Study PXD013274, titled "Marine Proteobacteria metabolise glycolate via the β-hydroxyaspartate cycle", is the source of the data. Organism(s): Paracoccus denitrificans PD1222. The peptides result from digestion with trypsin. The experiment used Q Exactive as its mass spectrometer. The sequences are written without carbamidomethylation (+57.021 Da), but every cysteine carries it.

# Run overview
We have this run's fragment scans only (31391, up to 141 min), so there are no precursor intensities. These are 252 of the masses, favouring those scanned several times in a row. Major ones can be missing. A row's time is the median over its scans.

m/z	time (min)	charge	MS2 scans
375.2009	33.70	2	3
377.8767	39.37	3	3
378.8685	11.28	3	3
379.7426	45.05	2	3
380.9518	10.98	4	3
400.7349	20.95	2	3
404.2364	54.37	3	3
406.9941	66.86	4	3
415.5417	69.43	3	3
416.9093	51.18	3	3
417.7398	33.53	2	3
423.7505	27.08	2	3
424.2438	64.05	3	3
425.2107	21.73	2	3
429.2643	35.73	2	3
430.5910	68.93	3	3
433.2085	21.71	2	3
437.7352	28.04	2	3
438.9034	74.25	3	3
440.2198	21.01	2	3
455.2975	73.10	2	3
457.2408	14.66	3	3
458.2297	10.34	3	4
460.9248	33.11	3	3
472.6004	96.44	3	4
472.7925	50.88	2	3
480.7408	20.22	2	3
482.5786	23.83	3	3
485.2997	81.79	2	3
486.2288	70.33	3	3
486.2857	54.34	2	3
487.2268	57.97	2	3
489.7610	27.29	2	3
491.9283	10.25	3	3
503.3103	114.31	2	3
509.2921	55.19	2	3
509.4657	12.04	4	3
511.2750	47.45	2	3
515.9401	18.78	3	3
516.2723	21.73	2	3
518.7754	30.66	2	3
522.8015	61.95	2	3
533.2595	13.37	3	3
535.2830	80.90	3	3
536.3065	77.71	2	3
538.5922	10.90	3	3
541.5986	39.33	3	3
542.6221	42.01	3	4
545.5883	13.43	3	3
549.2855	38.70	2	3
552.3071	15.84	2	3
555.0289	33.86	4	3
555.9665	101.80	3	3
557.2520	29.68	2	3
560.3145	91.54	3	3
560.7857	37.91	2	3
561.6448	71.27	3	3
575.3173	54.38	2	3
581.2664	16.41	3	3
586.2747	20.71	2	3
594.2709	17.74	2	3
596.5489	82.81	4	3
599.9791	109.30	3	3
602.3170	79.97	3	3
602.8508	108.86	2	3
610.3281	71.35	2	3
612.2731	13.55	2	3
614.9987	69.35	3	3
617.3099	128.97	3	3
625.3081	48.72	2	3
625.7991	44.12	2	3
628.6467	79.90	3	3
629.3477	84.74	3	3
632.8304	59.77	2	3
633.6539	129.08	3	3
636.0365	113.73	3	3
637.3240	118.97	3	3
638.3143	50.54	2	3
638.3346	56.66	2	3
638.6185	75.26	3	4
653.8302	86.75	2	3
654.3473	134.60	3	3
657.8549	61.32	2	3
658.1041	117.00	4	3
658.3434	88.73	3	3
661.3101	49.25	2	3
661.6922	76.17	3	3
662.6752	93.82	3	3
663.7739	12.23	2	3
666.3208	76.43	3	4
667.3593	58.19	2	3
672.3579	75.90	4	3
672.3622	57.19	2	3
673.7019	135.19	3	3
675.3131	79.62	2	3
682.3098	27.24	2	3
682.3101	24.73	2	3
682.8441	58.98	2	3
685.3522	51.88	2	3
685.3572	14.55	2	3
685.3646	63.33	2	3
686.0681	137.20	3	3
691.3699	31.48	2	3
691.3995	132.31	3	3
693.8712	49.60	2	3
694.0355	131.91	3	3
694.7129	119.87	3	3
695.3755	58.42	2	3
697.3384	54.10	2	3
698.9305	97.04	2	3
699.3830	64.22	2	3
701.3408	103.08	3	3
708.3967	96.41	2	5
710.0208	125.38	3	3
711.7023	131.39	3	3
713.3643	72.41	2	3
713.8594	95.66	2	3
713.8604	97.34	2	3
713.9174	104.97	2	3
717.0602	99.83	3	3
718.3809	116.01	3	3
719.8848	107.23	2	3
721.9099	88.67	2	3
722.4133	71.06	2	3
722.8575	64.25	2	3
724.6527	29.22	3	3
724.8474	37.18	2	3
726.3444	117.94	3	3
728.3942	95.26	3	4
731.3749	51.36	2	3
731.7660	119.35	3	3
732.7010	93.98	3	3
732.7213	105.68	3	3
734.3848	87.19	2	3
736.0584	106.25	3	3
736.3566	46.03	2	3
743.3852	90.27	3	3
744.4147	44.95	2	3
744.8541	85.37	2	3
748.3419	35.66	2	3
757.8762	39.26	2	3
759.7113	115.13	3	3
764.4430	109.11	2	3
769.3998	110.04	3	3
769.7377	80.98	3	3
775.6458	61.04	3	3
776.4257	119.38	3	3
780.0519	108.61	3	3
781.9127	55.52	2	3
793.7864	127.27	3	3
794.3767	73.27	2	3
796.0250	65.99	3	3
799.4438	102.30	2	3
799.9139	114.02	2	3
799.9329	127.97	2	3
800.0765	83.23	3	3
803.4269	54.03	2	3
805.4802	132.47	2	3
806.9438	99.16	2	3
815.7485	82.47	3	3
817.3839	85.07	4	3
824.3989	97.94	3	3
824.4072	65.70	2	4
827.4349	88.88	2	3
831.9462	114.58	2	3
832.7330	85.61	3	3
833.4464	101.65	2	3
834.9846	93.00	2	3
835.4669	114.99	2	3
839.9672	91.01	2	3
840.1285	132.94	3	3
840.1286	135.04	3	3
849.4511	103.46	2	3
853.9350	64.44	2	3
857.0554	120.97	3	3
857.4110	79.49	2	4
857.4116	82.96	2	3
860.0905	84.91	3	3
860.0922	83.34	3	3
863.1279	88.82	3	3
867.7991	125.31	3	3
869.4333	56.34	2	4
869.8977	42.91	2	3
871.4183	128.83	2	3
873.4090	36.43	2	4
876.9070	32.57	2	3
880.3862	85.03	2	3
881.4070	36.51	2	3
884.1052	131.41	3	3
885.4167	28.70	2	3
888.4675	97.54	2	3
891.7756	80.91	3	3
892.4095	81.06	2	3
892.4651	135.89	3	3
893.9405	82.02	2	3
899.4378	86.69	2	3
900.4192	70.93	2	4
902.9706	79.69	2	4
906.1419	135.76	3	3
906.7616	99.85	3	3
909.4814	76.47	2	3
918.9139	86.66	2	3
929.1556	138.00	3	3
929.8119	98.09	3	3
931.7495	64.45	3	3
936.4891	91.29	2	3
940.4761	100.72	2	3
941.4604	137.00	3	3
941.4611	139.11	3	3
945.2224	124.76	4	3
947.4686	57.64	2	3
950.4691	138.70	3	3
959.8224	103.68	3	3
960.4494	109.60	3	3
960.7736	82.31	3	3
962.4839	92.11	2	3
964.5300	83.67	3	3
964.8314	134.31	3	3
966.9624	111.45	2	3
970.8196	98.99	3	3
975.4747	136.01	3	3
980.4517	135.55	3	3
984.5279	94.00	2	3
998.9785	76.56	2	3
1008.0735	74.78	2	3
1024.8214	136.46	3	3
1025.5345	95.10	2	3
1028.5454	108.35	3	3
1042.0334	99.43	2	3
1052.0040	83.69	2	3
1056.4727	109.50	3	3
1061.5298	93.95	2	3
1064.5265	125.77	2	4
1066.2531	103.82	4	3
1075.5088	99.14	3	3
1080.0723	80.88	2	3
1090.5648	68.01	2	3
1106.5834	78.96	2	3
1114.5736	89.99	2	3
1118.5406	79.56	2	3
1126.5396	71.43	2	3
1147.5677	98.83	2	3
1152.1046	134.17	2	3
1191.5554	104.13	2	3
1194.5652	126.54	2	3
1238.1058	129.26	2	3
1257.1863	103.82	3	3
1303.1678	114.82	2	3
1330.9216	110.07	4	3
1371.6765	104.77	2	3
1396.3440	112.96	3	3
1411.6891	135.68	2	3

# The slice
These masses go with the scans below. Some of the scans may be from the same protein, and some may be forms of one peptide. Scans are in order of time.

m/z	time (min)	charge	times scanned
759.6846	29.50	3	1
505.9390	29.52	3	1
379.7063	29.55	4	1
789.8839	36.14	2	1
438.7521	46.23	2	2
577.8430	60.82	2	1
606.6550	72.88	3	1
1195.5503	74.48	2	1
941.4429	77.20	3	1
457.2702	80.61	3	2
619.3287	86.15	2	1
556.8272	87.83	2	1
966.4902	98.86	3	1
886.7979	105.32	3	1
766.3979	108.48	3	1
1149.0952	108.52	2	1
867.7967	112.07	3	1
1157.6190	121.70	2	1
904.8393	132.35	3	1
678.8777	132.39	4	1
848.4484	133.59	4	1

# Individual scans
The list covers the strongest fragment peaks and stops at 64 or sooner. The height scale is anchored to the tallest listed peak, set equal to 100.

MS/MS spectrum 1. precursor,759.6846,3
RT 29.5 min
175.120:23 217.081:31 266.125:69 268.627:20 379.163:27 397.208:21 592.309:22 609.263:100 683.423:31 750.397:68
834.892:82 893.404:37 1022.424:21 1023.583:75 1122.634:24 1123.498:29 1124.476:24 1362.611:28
Best match: HQDDLPPITHTEADDTSQTR, probability 90%
Assignments: 175.120 y1 | 217.081 internal DT | 266.125 b2 | 592.309 y5 | 609.263 b5 | 834.892 y15(2+) | 893.404 y8 | 1022.424 y9 | 1123.498 y10

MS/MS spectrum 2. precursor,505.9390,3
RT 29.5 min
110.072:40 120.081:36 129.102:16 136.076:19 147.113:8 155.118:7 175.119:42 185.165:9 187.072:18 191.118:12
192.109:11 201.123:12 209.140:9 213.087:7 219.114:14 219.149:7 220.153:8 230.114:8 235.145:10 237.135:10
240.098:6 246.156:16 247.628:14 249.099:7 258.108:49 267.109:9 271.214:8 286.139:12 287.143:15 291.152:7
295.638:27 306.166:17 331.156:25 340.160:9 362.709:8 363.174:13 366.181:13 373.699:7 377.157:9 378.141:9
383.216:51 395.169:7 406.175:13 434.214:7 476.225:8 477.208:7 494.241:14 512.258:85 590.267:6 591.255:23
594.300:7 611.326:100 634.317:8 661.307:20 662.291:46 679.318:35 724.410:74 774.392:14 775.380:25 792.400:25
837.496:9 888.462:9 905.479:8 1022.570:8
Best match: QEHVNALLVEHAR, probability 99%
Assignments: 110.072 imm. H | 175.119 y1 | 192.109 y3(2+) | 209.140 internal HV-CO | 230.114 a2 | 237.135 internal HV | 240.098 b2-H2O | 246.156 y2 | 247.628 y4-H2O(2+) | 249.099 internal EH-H2O | 258.108 b2 | 267.109 internal EH | 295.638 b5-H2O(2+) | 306.166 y5(2+) | 331.156 b6-H2O(2+) | 340.160 b6(2+) | 362.709 y6(2+) | 377.157 b3-H2O | 378.141 b3-NH3 | 383.216 y3 | 395.169 b3 | 476.225 b4-H2O | 477.208 b4-NH3 | 494.241 b4 | 512.258 y4 | 590.267 b5-H2O | 591.255 b5-NH3 | 594.300 y5-NH3 | 611.326 y5 | 661.307 b6-H2O | 662.291 b6-NH3 | 679.318 b6 | 724.410 y6 | 774.392 b7-H2O | 775.380 b7-NH3 | 792.400 b7 | 837.496 y7 | 888.462 b8-NH3 | 905.479 b8 | 1022.570 y9

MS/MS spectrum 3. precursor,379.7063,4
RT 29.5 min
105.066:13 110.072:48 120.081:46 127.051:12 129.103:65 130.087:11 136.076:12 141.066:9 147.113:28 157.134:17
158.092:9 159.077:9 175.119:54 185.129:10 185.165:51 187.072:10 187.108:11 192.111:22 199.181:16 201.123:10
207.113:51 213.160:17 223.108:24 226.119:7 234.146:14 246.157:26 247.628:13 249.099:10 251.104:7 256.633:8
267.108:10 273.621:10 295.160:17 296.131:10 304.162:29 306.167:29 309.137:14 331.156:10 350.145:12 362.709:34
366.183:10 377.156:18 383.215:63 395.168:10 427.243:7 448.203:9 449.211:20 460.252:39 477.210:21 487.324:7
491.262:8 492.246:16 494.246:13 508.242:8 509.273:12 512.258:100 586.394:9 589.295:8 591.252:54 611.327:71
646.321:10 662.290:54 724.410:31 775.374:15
The same neutral mass as scan 2, in a different charge state and at about the same time. Shared peaks include that scan's y2, y3, y3(2+), y4, y5, y5(2+), y6 and y6(2+).
Best match: QEHVNALLVEHAR, probability 99%
Assignments: 110.072 imm. H | 157.134 internal AL-CO | 158.092 y1-NH3 | 175.119 y1 | 185.129 internal AL | 185.165 internal LV-CO | 192.111 y3(2+) | 213.160 internal LV | 246.157 y2 | 247.628 y4-H2O(2+) | 249.099 internal EH-H2O | 256.633 y4(2+) | 267.108 internal EH | 296.131 b5-NH3(2+) | 306.167 y5(2+) | 331.156 b6-H2O(2+) | 362.709 y6(2+) | 377.156 b3-H2O | 383.215 y3 | 395.168 b3 | 477.210 b4-NH3 | 494.246 y4-H2O | 512.258 y4 | 591.252 b5-NH3 | 611.327 y5 | 662.290 b6-NH3 | 724.410 y6 | 775.374 b7-NH3

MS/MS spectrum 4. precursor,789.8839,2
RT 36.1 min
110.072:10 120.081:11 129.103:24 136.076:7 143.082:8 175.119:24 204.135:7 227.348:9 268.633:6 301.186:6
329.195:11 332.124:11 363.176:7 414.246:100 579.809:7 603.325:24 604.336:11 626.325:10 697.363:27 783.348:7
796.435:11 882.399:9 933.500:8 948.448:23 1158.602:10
Best match: DSFAPQHVAPDPAAR, probability 99%
Assignments: 110.072 imm. H | 120.081 imm. F | 143.082 internal AA | 175.119 y1 | 332.124 b3-H2O | 363.176 internal PQH | 414.246 y4 | 579.809 y11(2+) | 626.325 y6 | 697.363 y7 | 783.348 b7 | 796.435 y8 | 882.399 b8 | 933.500 y9 | 1158.602 y11

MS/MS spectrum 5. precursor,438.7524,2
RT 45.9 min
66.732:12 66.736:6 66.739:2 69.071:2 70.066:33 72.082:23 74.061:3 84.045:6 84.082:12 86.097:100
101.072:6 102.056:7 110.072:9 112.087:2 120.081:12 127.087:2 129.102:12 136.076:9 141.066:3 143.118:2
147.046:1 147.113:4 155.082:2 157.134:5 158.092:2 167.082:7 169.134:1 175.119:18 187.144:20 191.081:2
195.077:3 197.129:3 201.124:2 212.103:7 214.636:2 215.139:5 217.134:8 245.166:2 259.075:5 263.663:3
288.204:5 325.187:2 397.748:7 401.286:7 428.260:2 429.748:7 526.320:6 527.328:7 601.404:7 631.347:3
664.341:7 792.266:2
Best match: QM[Oxidation]SLLLR, probability 65%
Assignments: 84.045 imm. Q-NH3 | 86.097 imm. L/I | 101.072 a1 | 112.087 imm. R-NH3 | 158.092 y1-NH3 | 175.119 y1 | 212.103 b2-CH4SO | 259.075 b2-NH3 | 288.204 y2 | 401.286 y3 | 429.748 precursor-H2O(2+) | 601.404 y5

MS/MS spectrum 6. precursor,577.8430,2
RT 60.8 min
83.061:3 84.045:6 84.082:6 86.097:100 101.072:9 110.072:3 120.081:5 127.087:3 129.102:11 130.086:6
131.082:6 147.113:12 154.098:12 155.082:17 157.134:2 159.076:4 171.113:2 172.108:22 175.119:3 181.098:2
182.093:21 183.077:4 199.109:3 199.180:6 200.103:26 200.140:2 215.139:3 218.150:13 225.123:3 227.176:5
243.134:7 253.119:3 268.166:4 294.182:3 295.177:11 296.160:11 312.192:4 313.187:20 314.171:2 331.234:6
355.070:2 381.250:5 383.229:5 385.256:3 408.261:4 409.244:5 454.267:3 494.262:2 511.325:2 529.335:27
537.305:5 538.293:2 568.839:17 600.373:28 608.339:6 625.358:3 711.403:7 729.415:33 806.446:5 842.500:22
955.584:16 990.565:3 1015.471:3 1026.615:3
Best match: QALLEAPTLAK, probability 99%
Assignments: 84.045 imm. E-H2O | 84.082 imm. K-NH3 | 86.097 imm. L/I | 101.072 a1 | 129.102 y1-H2O | 130.086 y1-NH3 | 147.113 y1 | 171.113 internal PT-CO | 172.108 a2 | 181.098 internal PT-H2O | 182.093 b2-H2O | 183.077 b2-NH3 | 199.109 internal PT | 199.180 internal LL-CO | 200.103 b2 | 200.140 y2-H2O | 215.139 internal TL | 218.150 y2 | 225.123 internal LE-H2O | 227.176 internal LL | 243.134 internal LE | 294.182 internal PTL-H2O | 295.177 b3-H2O | 296.160 b3-NH3 | 312.192 internal PTL | 313.187 b3 | 314.171 internal LEA | 331.234 y3 | 383.229 internal APTL | 408.261 b4-H2O | 409.244 b4-NH3 | 511.325 y5-H2O | 529.335 y5 | 537.305 b5-H2O | 538.293 b5-NH3 | 568.839 precursor-H2O(2+) | 600.373 y6 | 608.339 b6-H2O | 711.403 y7-H2O | 729.415 y7 | 806.446 b8-H2O | 842.500 y8 | 955.584 y9 | 990.565 b10-H2O | 1026.615 y10

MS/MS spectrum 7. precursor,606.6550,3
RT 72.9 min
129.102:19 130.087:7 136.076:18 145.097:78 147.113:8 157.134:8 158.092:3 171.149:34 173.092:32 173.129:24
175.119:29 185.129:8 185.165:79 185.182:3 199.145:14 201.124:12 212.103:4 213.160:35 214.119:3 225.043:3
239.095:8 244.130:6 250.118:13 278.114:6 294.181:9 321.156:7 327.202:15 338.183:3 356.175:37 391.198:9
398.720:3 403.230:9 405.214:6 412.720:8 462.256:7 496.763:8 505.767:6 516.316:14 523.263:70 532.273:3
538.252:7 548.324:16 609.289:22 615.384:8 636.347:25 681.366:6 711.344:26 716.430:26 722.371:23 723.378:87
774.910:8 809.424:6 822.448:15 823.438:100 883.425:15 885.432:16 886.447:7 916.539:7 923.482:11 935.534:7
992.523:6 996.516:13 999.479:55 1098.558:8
Best match: TAPNLRDDIVSLGQYR, probability 99%
Assignments: 136.076 imm. Y | 145.097 a2 | 158.092 y1-NH3 | 173.092 b2 | 173.129 internal SL-CO | 175.119 y1 | 201.124 internal SL | 212.103 internal PN | 321.156 y2-NH3 | 338.183 y2 | 523.263 y4 | 636.347 y5 | 711.344 internal PNLRDD | 723.378 y6 | 774.910 y13(2+) | 822.448 y7 | 823.438 y14(2+) | 883.425 b8 | 935.534 y8 | 996.516 b9
Probable co-eluting peptide: IVNYLADEFK, 2+, precursor 606.32. Ions: 147.113 y1 | 213.160 b2 | 294.181 y2 | 327.202 b3 | 538.252 y4 | 609.289 y5 | 722.371 y6 | 885.432 y7 | 999.479 y8

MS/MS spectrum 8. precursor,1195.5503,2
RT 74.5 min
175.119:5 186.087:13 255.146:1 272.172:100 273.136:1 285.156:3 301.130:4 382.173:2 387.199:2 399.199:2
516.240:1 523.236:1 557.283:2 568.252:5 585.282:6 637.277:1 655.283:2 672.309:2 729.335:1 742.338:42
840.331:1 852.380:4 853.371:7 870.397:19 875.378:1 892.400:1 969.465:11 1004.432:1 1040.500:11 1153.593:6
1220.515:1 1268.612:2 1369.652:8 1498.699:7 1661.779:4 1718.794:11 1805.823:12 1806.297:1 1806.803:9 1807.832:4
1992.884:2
Best match: GQVNWSGYETDLAVQPEEDPR, probability 99%
Assignments: 175.119 y1 | 186.087 b2 | 255.146 y2-NH3 | 272.172 y2 | 273.136 internal NW-CO | 285.156 b3 | 301.130 internal NW | 382.173 b4-NH3 | 387.199 y3 | 399.199 b4 | 516.240 y4 | 557.283 a5 | 568.252 b5-NH3 | 585.282 b5 | 655.283 b6-NH3 | 672.309 b6 | 729.335 b7 | 742.338 y6 | 852.380 y7-H2O | 853.371 y7-NH3 | 870.397 y7 | 875.378 b8-NH3 | 892.400 b8 | 969.465 y8 | 1040.500 y9 | 1153.593 y10 | 1268.612 y11 | 1369.652 y12 | 1498.699 y13 | 1661.779 y14 | 1718.794 y15 | 1805.823 y16

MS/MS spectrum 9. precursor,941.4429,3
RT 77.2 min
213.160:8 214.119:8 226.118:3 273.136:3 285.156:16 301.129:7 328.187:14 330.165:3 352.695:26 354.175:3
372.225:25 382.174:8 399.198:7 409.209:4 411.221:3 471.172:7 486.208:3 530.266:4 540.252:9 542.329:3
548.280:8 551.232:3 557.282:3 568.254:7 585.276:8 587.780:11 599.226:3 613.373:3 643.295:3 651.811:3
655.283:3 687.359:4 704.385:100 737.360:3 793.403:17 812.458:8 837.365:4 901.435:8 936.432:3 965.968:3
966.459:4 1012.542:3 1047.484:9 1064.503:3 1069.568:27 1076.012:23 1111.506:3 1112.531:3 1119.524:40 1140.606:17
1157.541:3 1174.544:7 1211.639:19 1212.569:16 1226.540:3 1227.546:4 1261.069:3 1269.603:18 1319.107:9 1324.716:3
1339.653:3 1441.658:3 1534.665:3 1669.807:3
Against scan 8, this peptide measures about 432.22 Da heavier. The peaks in common include scan 8's b3, b4 and b5. Moved by the same mass: scan 8's y2 to 704.385 (y5 here), y6 to 1174.544 (y9 here).
Best match: GQVNWSGYETDLAVQPEEDPRFER, probability 99%
Assignments: 214.119 internal VN | 226.118 y3(2+) | 273.136 internal NW-CO | 285.156 b3 | 301.129 internal NW | 330.165 internal TDL | 352.695 y5(2+) | 382.174 b4-NH3 | 399.198 b4 | 471.172 internal PEED | 557.282 a5 | 568.254 b5-NH3 | 585.276 b5 | 587.780 y9(2+) | 643.295 y10-NH3(2+) | 651.811 y10(2+) | 655.283 b6-NH3 | 687.359 y5-NH3 | 704.385 y5 | 793.403 y13(2+) | 901.435 y15(2+) | 965.968 y16(2+) | 1047.484 y17(2+) | 1076.012 y18(2+) | 1119.524 y19(2+) | 1157.541 y9-NH3 | 1174.544 y9 | 1212.569 y20(2+) | 1261.069 y21-NH3(2+) | 1269.603 y21(2+) | 1319.107 y22(2+)

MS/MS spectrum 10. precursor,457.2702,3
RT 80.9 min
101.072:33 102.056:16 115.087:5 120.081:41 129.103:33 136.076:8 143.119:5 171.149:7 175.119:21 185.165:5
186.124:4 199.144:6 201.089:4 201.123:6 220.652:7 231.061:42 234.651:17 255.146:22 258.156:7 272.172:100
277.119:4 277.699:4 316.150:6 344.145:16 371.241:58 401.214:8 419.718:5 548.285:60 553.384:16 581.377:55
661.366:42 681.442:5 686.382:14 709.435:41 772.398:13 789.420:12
Best match: TRLPLQIFEPR, probability 99%
Assignments: 101.072 imm. Q | 102.056 imm. E | 120.081 imm. F | 175.119 y1 | 186.124 b3(2+) | 234.651 b4(2+) | 255.146 y2-NH3 | 258.156 b2 | 272.172 y2 | 277.119 internal FE | 371.241 b3 | 401.214 y3 | 548.285 y4 | 553.384 a5 | 581.377 b5 | 661.366 y5 | 681.442 a6 | 709.435 b6 | 772.398 y6-NH3 | 789.420 y6

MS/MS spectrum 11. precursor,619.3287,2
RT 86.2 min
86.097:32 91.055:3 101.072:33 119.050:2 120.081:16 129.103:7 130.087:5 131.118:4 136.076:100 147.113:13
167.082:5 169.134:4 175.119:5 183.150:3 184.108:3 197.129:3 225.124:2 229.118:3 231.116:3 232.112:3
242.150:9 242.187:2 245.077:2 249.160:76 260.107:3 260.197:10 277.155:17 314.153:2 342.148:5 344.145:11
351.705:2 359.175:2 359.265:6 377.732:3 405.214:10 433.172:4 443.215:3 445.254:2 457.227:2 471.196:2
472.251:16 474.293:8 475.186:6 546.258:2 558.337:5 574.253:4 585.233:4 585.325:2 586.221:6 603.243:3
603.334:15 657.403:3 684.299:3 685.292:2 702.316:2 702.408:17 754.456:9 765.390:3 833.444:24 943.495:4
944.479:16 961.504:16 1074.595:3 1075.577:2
Best match: YLQMVEDVLK, probability 99%
Assignments: 86.097 imm. L/I | 101.072 imm. Q | 129.103 y1-H2O | 130.087 y1-NH3 | 136.076 imm. Y | 147.113 y1 | 229.118 internal VE | 231.116 internal MV | 232.112 internal QM-CO | 242.150 internal LQ | 242.187 y2-H2O | 245.077 internal ED | 249.160 a2 | 260.107 internal QM | 260.197 y2 | 277.155 b2 | 344.145 internal VED | 351.705 y6(2+) | 359.175 internal QMV | 359.265 y3 | 405.214 b3 | 443.215 internal VEDV | 457.227 internal EDVL | 472.251 y8-H2O(2+) | 474.293 y4 | 475.186 internal MVED | 585.325 y5-H2O | 603.334 y5 | 702.408 y6 | 833.444 y7 | 943.495 y8-H2O | 944.479 y8-NH3 | 961.504 y8 | 1074.595 y9
Probable co-eluting peptide: QFCSPGYDFPVIQAAR, 3+, precursor 619.30. Ions: 175.119 y1 | 445.254 y4 | 558.337 y5 | 657.403 y6 | 754.456 y7

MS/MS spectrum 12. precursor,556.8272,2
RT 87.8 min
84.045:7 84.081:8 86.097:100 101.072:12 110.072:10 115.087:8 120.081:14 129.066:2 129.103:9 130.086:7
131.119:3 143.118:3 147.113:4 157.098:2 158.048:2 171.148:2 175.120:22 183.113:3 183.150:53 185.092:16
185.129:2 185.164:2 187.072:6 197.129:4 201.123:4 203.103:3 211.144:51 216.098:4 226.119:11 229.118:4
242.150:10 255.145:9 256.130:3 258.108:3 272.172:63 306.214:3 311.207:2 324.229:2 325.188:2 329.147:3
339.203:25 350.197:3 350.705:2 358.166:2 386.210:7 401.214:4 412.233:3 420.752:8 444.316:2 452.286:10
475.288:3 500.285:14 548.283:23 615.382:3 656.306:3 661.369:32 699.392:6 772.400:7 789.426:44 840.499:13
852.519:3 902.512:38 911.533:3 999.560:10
Against scan 10, this peptide measures about 257.15 Da lighter. Shared peaks include scan 10's y1, y2, y3, y4, y5 and y6. Shifted by that mass: scan 10's b5 to 324.229 (b3 here), b6 to 452.286 (b4 here).
Best match: LPLQIFEPR, probability 99%
Assignments: 84.045 imm. E-H2O | 86.097 imm. L/I | 101.072 imm. Q | 120.081 imm. F | 175.120 y1 | 183.150 a2 | 211.144 b2 | 242.150 internal LQ | 255.145 y2-NH3 | 272.172 y2 | 306.214 b3-H2O | 324.229 b3 | 339.203 internal PLQ | 386.210 y6-H2O(2+) | 401.214 y3 | 452.286 b4 | 500.285 y8(2+) | 548.283 y4 | 661.369 y5 | 772.400 y6-NH3 | 789.426 y6 | 902.512 y7 | 999.560 y8

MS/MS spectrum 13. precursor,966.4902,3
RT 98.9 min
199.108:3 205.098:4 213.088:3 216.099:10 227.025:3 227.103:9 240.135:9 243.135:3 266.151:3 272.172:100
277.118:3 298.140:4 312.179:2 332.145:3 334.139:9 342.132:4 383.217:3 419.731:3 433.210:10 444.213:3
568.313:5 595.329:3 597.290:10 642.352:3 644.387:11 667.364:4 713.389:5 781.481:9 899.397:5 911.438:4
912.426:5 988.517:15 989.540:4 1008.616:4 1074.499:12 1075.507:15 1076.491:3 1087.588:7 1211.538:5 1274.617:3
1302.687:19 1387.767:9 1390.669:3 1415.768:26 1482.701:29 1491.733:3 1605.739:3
Best match: RLQFVTGADVTGGLPEDQNWAALADPR, probability 90%
Assignments: 199.108 internal PE-CO | 213.088 internal DP | 216.099 internal TGG | 227.103 internal PE | 272.172 y2 | 342.132 internal PED | 642.352 y6 | 644.387 b5 | 713.389 y7 | 988.517 b9 | 1087.588 b10 | 1302.687 b13 | 1387.767 a14 | 1415.768 b14 | 1482.701 y13

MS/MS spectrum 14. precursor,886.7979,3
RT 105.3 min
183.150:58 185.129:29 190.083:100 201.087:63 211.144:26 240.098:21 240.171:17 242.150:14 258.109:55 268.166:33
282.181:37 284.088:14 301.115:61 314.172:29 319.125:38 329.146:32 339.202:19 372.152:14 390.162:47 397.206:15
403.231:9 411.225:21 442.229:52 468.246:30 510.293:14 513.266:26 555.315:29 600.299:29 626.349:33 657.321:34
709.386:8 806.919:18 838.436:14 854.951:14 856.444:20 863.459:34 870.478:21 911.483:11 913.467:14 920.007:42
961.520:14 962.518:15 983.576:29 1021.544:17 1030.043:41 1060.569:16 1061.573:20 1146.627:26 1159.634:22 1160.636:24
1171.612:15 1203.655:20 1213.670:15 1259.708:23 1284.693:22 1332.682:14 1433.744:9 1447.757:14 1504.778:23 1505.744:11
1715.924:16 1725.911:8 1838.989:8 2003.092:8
Best match: LAEQLATEGPSPHPALILYGPLAEGN, probability 99%
Assignments: 183.150 internal PL-CO | 185.129 b2 | 190.083 y2 | 201.087 internal AE | 211.144 internal PL | 240.098 internal EQ-H2O | 242.150 internal QL | 258.109 internal EQ | 268.166 internal GPL | 282.181 internal PAL | 301.115 y3-H2O | 314.172 b3 | 319.125 y3 | 329.146 internal AEQ | 339.202 internal GPLA | 372.152 y4-H2O | 390.162 y4 | 411.225 internal PLAE | 442.229 b4 | 468.246 internal PLAEG | 555.315 b5 | 600.299 y6 | 626.349 b6 | 657.321 y7 | 709.386 b7-H2O | 806.919 b16(2+) | 838.436 b8-H2O | 854.951 b17-NH3(2+) | 856.444 b8 | 863.459 b17(2+) | 911.483 b18-NH3(2+) | 913.467 b9 | 920.007 b18(2+) | 1021.544 b20-NH3(2+) | 1030.043 b20(2+) | 1159.634 y11 | 1160.636 y11 isotope | 1447.757 y14-NH3 | 1725.911 b17 | 1838.989 b18

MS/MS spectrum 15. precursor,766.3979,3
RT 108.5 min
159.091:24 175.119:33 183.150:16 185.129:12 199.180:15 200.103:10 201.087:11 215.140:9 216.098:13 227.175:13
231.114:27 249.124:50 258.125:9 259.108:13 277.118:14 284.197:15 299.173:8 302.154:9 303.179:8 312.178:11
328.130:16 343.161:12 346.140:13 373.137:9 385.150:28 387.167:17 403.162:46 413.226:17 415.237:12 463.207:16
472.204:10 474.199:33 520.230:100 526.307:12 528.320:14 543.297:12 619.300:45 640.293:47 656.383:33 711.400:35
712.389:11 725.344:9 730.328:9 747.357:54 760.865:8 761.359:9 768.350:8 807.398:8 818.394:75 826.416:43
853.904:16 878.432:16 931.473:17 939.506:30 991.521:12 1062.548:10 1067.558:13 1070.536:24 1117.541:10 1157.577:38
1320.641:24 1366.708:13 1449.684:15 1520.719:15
Best match: LIGMIQPAEGGLDALAQVGCAGR, probability 99%
Assignments: 175.119 y1 | 199.180 a2 | 227.175 b2 | 284.197 b3 | 299.173 internal AQV | 302.154 internal IGM | 303.179 y3 | 343.161 internal GGLD | 415.237 b4 | 463.207 y4 | 520.230 y5 | 528.320 b5 | 619.300 y6 | 656.383 b6 | 730.328 y7-NH3 | 747.357 y7 | 818.394 y8 | 931.473 y9 | 1067.558 b11 | 1117.541 y11 | 1366.708 b14
Probable co-eluting peptide: EFSGAVWAEYSMLDGQLTHR, 3+, precursor 766.36. Ions: 277.118 b2 | 312.178 y2 | 413.226 y3 | 526.307 y4 | 826.416 y7 | 939.506 y8 | 1070.536 y9 | 1157.577 y10 | 1320.641 y11 | 1449.684 y12 | 1520.719 y13

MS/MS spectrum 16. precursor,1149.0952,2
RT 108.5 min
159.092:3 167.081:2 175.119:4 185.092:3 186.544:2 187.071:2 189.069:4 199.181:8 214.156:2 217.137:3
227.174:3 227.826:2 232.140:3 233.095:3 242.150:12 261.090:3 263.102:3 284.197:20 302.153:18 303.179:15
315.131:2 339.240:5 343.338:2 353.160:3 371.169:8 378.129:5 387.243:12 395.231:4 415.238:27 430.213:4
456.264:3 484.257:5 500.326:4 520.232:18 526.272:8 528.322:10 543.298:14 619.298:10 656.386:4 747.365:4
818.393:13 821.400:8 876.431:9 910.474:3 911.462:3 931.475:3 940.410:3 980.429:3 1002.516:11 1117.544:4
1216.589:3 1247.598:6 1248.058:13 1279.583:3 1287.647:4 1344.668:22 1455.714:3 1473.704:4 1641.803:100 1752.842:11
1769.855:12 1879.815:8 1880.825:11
Same neutral mass as scan 15, in a different charge state and at about the same time. Recurring here: scan 15's y1, y3, y5, y6, y7, y8, y9 and y11.
Best match: LIGMIQPAEGGLDALAQVGCAGR, probability 99%
Assignments: 175.119 y1 | 187.071 internal EG | 189.069 internal GM | 199.181 a2 | 214.156 internal IQ-CO | 227.174 b2 | 232.140 y2 | 242.150 internal IQ | 284.197 b3 | 302.153 internal IGM | 303.179 y3 | 315.131 internal AEGG | 387.243 a4 | 415.238 b4 | 430.213 internal GMIQ | 500.326 a5 | 520.232 y5 | 528.322 b5 | 619.298 y6 | 656.386 b6 | 747.365 y7 | 818.393 y8 | 821.400 y17(2+) | 876.431 y18-H2O(2+) | 931.475 y9 | 1002.516 y10 | 1117.544 y11 | 1287.647 y13 | 1344.668 y14 | 1455.714 y15-H2O | 1473.704 y15 | 1641.803 y17 | 1752.842 y18-NH3 | 1769.855 y18

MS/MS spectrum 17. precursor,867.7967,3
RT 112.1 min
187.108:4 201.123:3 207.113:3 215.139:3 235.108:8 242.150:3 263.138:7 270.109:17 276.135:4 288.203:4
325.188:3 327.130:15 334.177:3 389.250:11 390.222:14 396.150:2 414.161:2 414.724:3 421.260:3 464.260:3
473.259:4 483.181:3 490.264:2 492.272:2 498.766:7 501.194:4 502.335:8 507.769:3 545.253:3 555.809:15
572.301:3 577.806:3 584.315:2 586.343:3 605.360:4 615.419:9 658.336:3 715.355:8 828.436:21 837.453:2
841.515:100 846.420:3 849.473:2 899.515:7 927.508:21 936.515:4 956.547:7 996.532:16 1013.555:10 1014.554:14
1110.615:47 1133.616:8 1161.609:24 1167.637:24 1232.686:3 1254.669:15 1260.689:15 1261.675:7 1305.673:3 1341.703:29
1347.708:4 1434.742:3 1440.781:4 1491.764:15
Best match: MREQIGLVSFVSSGPGDPELLTLR, probability 99%
Assignments: 187.108 internal VS | 207.113 internal SF-CO | 215.139 internal LT | 235.108 internal SF | 242.150 internal QI | 270.109 internal PGD | 288.203 y2 | 327.130 internal GPGD | 334.177 internal VSF | 389.250 y3 | 414.724 b7(2+) | 421.260 y7(2+) | 464.260 b8(2+) | 498.766 b9-H2O(2+) | 502.335 y4 | 507.769 b9(2+) | 545.253 b4 | 555.809 y10(2+) | 572.301 b10-H2O(2+) | 615.419 y5 | 658.336 b5 | 715.355 b6 | 828.436 b7 | 841.515 y7 | 899.515 a8 | 927.508 b8 | 956.547 y8 | 996.532 b9-H2O | 1013.555 y9 | 1110.615 y10 | 1133.616 a10 | 1161.609 b10 | 1167.637 y11 | 1254.669 y12 | 1341.703 y13 | 1347.708 b12 | 1434.742 b13 | 1440.781 y14 | 1491.764 b14

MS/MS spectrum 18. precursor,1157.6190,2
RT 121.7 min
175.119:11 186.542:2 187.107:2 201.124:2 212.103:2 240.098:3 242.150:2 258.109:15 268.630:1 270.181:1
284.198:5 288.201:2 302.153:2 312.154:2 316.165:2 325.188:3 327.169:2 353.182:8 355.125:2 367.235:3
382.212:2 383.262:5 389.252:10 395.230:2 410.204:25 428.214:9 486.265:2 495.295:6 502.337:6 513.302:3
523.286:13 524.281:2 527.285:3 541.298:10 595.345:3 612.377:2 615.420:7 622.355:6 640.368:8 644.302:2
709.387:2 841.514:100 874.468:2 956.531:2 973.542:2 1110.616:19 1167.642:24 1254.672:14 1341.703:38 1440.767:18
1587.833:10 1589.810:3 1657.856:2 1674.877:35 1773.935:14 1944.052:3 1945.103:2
Compared with scan 17, the neutral mass is about 287.14 Da lighter. The peaks in common include that scan's y4, y5, y7, y10, y11, y12, y13 and y14. Moved by the same mass: that scan's b4 to 258.109 (b2 here), b6 to 428.214 (b4 here), b7 to 541.298 (b5 here), b8 to 640.368 (b6 here), b10 to 874.468 (b8 here).
Best match: EQIGLVSFVSSGPGDPELLTLR, probability 99%
Assignments: 175.119 y1 | 187.107 internal VS | 212.103 internal GPG | 240.098 b2-H2O | 242.150 internal QI | 258.109 b2 | 270.181 internal GLV | 284.198 internal IGL | 288.201 y2 | 353.182 b3-H2O | 389.252 y3 | 410.204 b4-H2O | 428.214 b4 | 502.337 y4 | 513.302 a5 | 523.286 b5-H2O | 541.298 b5 | 612.377 a6 | 615.420 y5 | 622.355 b6-H2O | 640.368 b6 | 709.387 b7-H2O | 841.514 y7 | 874.468 b8 | 973.542 b9 | 1110.616 y10 | 1167.642 y11 | 1254.672 y12 | 1341.703 y13 | 1440.767 y14 | 1587.833 y15 | 1657.856 y16-NH3 | 1674.877 y16 | 1773.935 y17 | 1944.052 y19

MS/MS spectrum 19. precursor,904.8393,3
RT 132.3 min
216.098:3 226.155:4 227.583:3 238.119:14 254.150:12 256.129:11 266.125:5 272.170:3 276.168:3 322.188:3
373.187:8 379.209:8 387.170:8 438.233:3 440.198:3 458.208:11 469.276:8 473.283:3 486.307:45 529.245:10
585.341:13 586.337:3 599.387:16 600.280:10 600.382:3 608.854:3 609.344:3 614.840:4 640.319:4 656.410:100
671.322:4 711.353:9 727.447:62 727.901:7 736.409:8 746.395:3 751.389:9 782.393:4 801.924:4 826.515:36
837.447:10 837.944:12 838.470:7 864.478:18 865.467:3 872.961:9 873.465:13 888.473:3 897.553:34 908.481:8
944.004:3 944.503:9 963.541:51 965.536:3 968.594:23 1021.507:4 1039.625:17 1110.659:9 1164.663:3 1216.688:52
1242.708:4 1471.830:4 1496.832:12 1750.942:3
Best match: AHGIPFQIVPGVPSAMAAAAVAGLPLTR, probability 99%
Assignments: 238.119 internal PSA-H2O | 254.150 internal VPG | 256.129 internal PSA | 266.125 b3 | 276.168 y2 | 373.187 internal PFQ | 379.209 b4 | 387.170 internal PSAM | 438.233 internal PGVPS | 458.208 internal PSAMA | 469.276 y4-NH3 | 486.307 y4 | 529.245 internal PSAMAA | 585.341 internal PFQIV | 599.387 y5 | 608.854 b12(2+) | 656.410 y6 | 727.447 y7 | 727.901 b15-NH3(2+) | 736.409 b15(2+) | 751.389 b7 | 801.924 b16(2+) | 826.515 y8 | 837.447 b17(2+) | 837.944 b17(2+) isotope | 864.478 b8 | 872.961 b18(2+) | 873.465 b18(2+) isotope | 897.553 y9 | 908.481 b19(2+) | 944.004 b20(2+) | 963.541 b9 | 968.594 y10 | 1039.625 y11 | 1110.659 y12 | 1216.688 b12 | 1496.832 y16

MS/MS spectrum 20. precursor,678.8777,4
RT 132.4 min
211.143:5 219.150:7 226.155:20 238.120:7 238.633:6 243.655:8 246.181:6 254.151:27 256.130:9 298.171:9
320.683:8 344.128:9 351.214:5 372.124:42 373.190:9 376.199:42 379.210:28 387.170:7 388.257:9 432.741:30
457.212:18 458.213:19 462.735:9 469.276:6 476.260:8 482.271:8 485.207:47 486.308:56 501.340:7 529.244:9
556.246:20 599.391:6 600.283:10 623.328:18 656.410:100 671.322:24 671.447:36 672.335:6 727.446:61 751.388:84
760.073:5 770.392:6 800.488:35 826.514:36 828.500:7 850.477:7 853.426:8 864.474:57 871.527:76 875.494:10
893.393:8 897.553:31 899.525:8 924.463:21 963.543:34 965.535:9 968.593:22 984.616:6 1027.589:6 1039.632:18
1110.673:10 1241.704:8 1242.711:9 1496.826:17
The same neutral mass as scan 19, in a different charge state and at about the same time. The peaks in common include scan 19's y6, y7, y8, y9, y10, y11, y12 and y16.
Best match: AHGIPFQIVPGVPSAMAAAAVAGLPLTR, probability 90%
Assignments: 211.143 internal IP | 238.120 internal PSA-H2O | 238.633 b5(2+) | 243.655 y4(2+) | 254.151 internal VPG | 256.130 internal PSA | 351.214 a4 | 373.190 internal PFQ | 376.199 b7(2+) | 379.210 b4 | 387.170 internal PSAM | 432.741 b8(2+) | 469.276 y4-NH3 | 476.260 b5 | 482.271 b9(2+) | 486.308 y4 | 529.244 internal PSAMAA | 599.391 y5 | 623.328 b6 | 656.410 y6 | 727.446 y7 | 751.388 b7 | 826.514 y8 | 864.474 b8 | 875.494 y19(2+) | 897.553 y9 | 963.543 b9 | 968.593 y10 | 1039.632 y11 | 1110.673 y12 | 1241.704 y13 | 1242.711 y13 isotope | 1496.826 y16

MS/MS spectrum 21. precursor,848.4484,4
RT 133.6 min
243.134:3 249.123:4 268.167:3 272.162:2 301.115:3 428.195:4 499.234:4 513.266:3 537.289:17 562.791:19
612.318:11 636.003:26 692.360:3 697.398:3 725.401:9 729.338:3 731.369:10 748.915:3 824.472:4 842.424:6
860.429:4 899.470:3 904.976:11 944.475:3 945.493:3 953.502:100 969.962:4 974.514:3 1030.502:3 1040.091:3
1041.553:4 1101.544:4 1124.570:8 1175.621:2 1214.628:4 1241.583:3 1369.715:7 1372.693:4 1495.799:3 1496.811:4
Best match: TFPQMAALLVENGLPPDTPALLAEAVGHPHQR, probability 90%
Assignments: 249.123 b2 | 268.167 internal GLP | 301.115 internal ENG | 428.195 internal PQMA | 499.234 internal PQMAA | 537.289 y4 | 612.318 internal PQMAAL | 636.003 y18(3+) | 729.338 b7-H2O | 731.369 y6 | 842.424 b8-H2O | 860.429 b8 | 904.976 y17(2+) | 953.502 y18(2+) | 1030.502 y9 | 1101.544 y10 | 1214.628 y11 | 1372.693 b13 | 1495.799 y14 | 1496.811 y14 isotope

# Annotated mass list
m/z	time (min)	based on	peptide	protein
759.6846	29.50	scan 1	HQDDLPPITHTEADDTSQTR	Uncharacterized protein (A1B0F5)
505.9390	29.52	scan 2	QEHVNALLVEHAR	uroporphyrinogen-III C-methyltransferase (A1B549)
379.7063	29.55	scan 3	QEHVNALLVEHAR	uroporphyrinogen-III C-methyltransferase (A1B549)
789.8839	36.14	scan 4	DSFAPQHVAPDPAAR	Uncharacterized protein (A1B0F5)
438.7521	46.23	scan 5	QM[Oxidation]SLLLR (uncertain)	atpA, if the peptide is right
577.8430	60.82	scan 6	QALLEAPTLAK	Peptidase S16, lon domain protein (A1B4L6)
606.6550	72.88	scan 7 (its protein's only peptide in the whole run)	TAPNLRDDIVSLGQYR	Homogentisate 1,2-dioxygenase (A1B0I0) (rests on one peptide)
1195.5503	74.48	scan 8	GQVNWSGYETDLAVQPEEDPR	Peptidase S16, lon domain protein (A1B4L6)
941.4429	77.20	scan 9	GQVNWSGYETDLAVQPEEDPRFER	Peptidase S16, lon domain protein (A1B4L6)
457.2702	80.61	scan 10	TRLPLQIFEPR	Peptidase S16, lon domain protein (A1B4L6)
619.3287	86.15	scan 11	YLQMVEDVLK	Peptidase S16, lon domain protein (A1B4L6)
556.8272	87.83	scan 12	LPLQIFEPR	Peptidase S16, lon domain protein (A1B4L6)
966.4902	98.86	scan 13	RLQFVTGADVTGGLPEDQNWAALADPR	uroporphyrinogen-III C-methyltransferase (A1B549)
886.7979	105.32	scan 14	LAEQLATEGPSPHPALILYGPLAEGN	uroporphyrinogen-III C-methyltransferase (A1B549)
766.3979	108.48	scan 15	LIGMIQPAEGGLDALAQVGCAGR	Peptidase S16, lon domain protein (A1B4L6)
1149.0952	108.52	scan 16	LIGMIQPAEGGLDALAQVGCAGR	Peptidase S16, lon domain protein (A1B4L6)
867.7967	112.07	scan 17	MREQIGLVSFVSSGPGDPELLTLR	uroporphyrinogen-III C-methyltransferase (A1B549)
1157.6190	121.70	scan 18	EQIGLVSFVSSGPGDPELLTLR	uroporphyrinogen-III C-methyltransferase (A1B549)
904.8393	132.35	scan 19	AHGIPFQIVPGVPSAMAAAAVAGLPLTR	uroporphyrinogen-III C-methyltransferase (A1B549)
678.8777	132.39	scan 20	AHGIPFQIVPGVPSAMAAAAVAGLPLTR	uroporphyrinogen-III C-methyltransferase (A1B549)
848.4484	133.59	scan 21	TFPQMAALLVENGLPPDTPALLAEAVGHPHQR	uroporphyrinogen-III C-methyltransferase (A1B549)

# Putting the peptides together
- Scans 1 and 4: 2 peptides of Uncharacterized protein (Pden_0888, A1B0F5). These scans cover residues 3-22 and 106-120 of its 264 residues.
- Scans 2, 3, 13, 14, 17, 18, 19, 20 and 21: 7 peptides of uroporphyrinogen-III C-methyltransferase (Pden_2556, A1B549). These scans cover residues 1-24, 69-81, 109-136, 142-168, 179-210 and 219-244 of its 244 residues.
- Scans 6, 8, 9, 10, 11, 12, 15 and 16: 7 peptides of Peptidase S16, lon domain protein (Pden_2370, A1B4L6). These scans cover residues 25-45, 50-72, 109-132 and 179-189 of its 212 residues.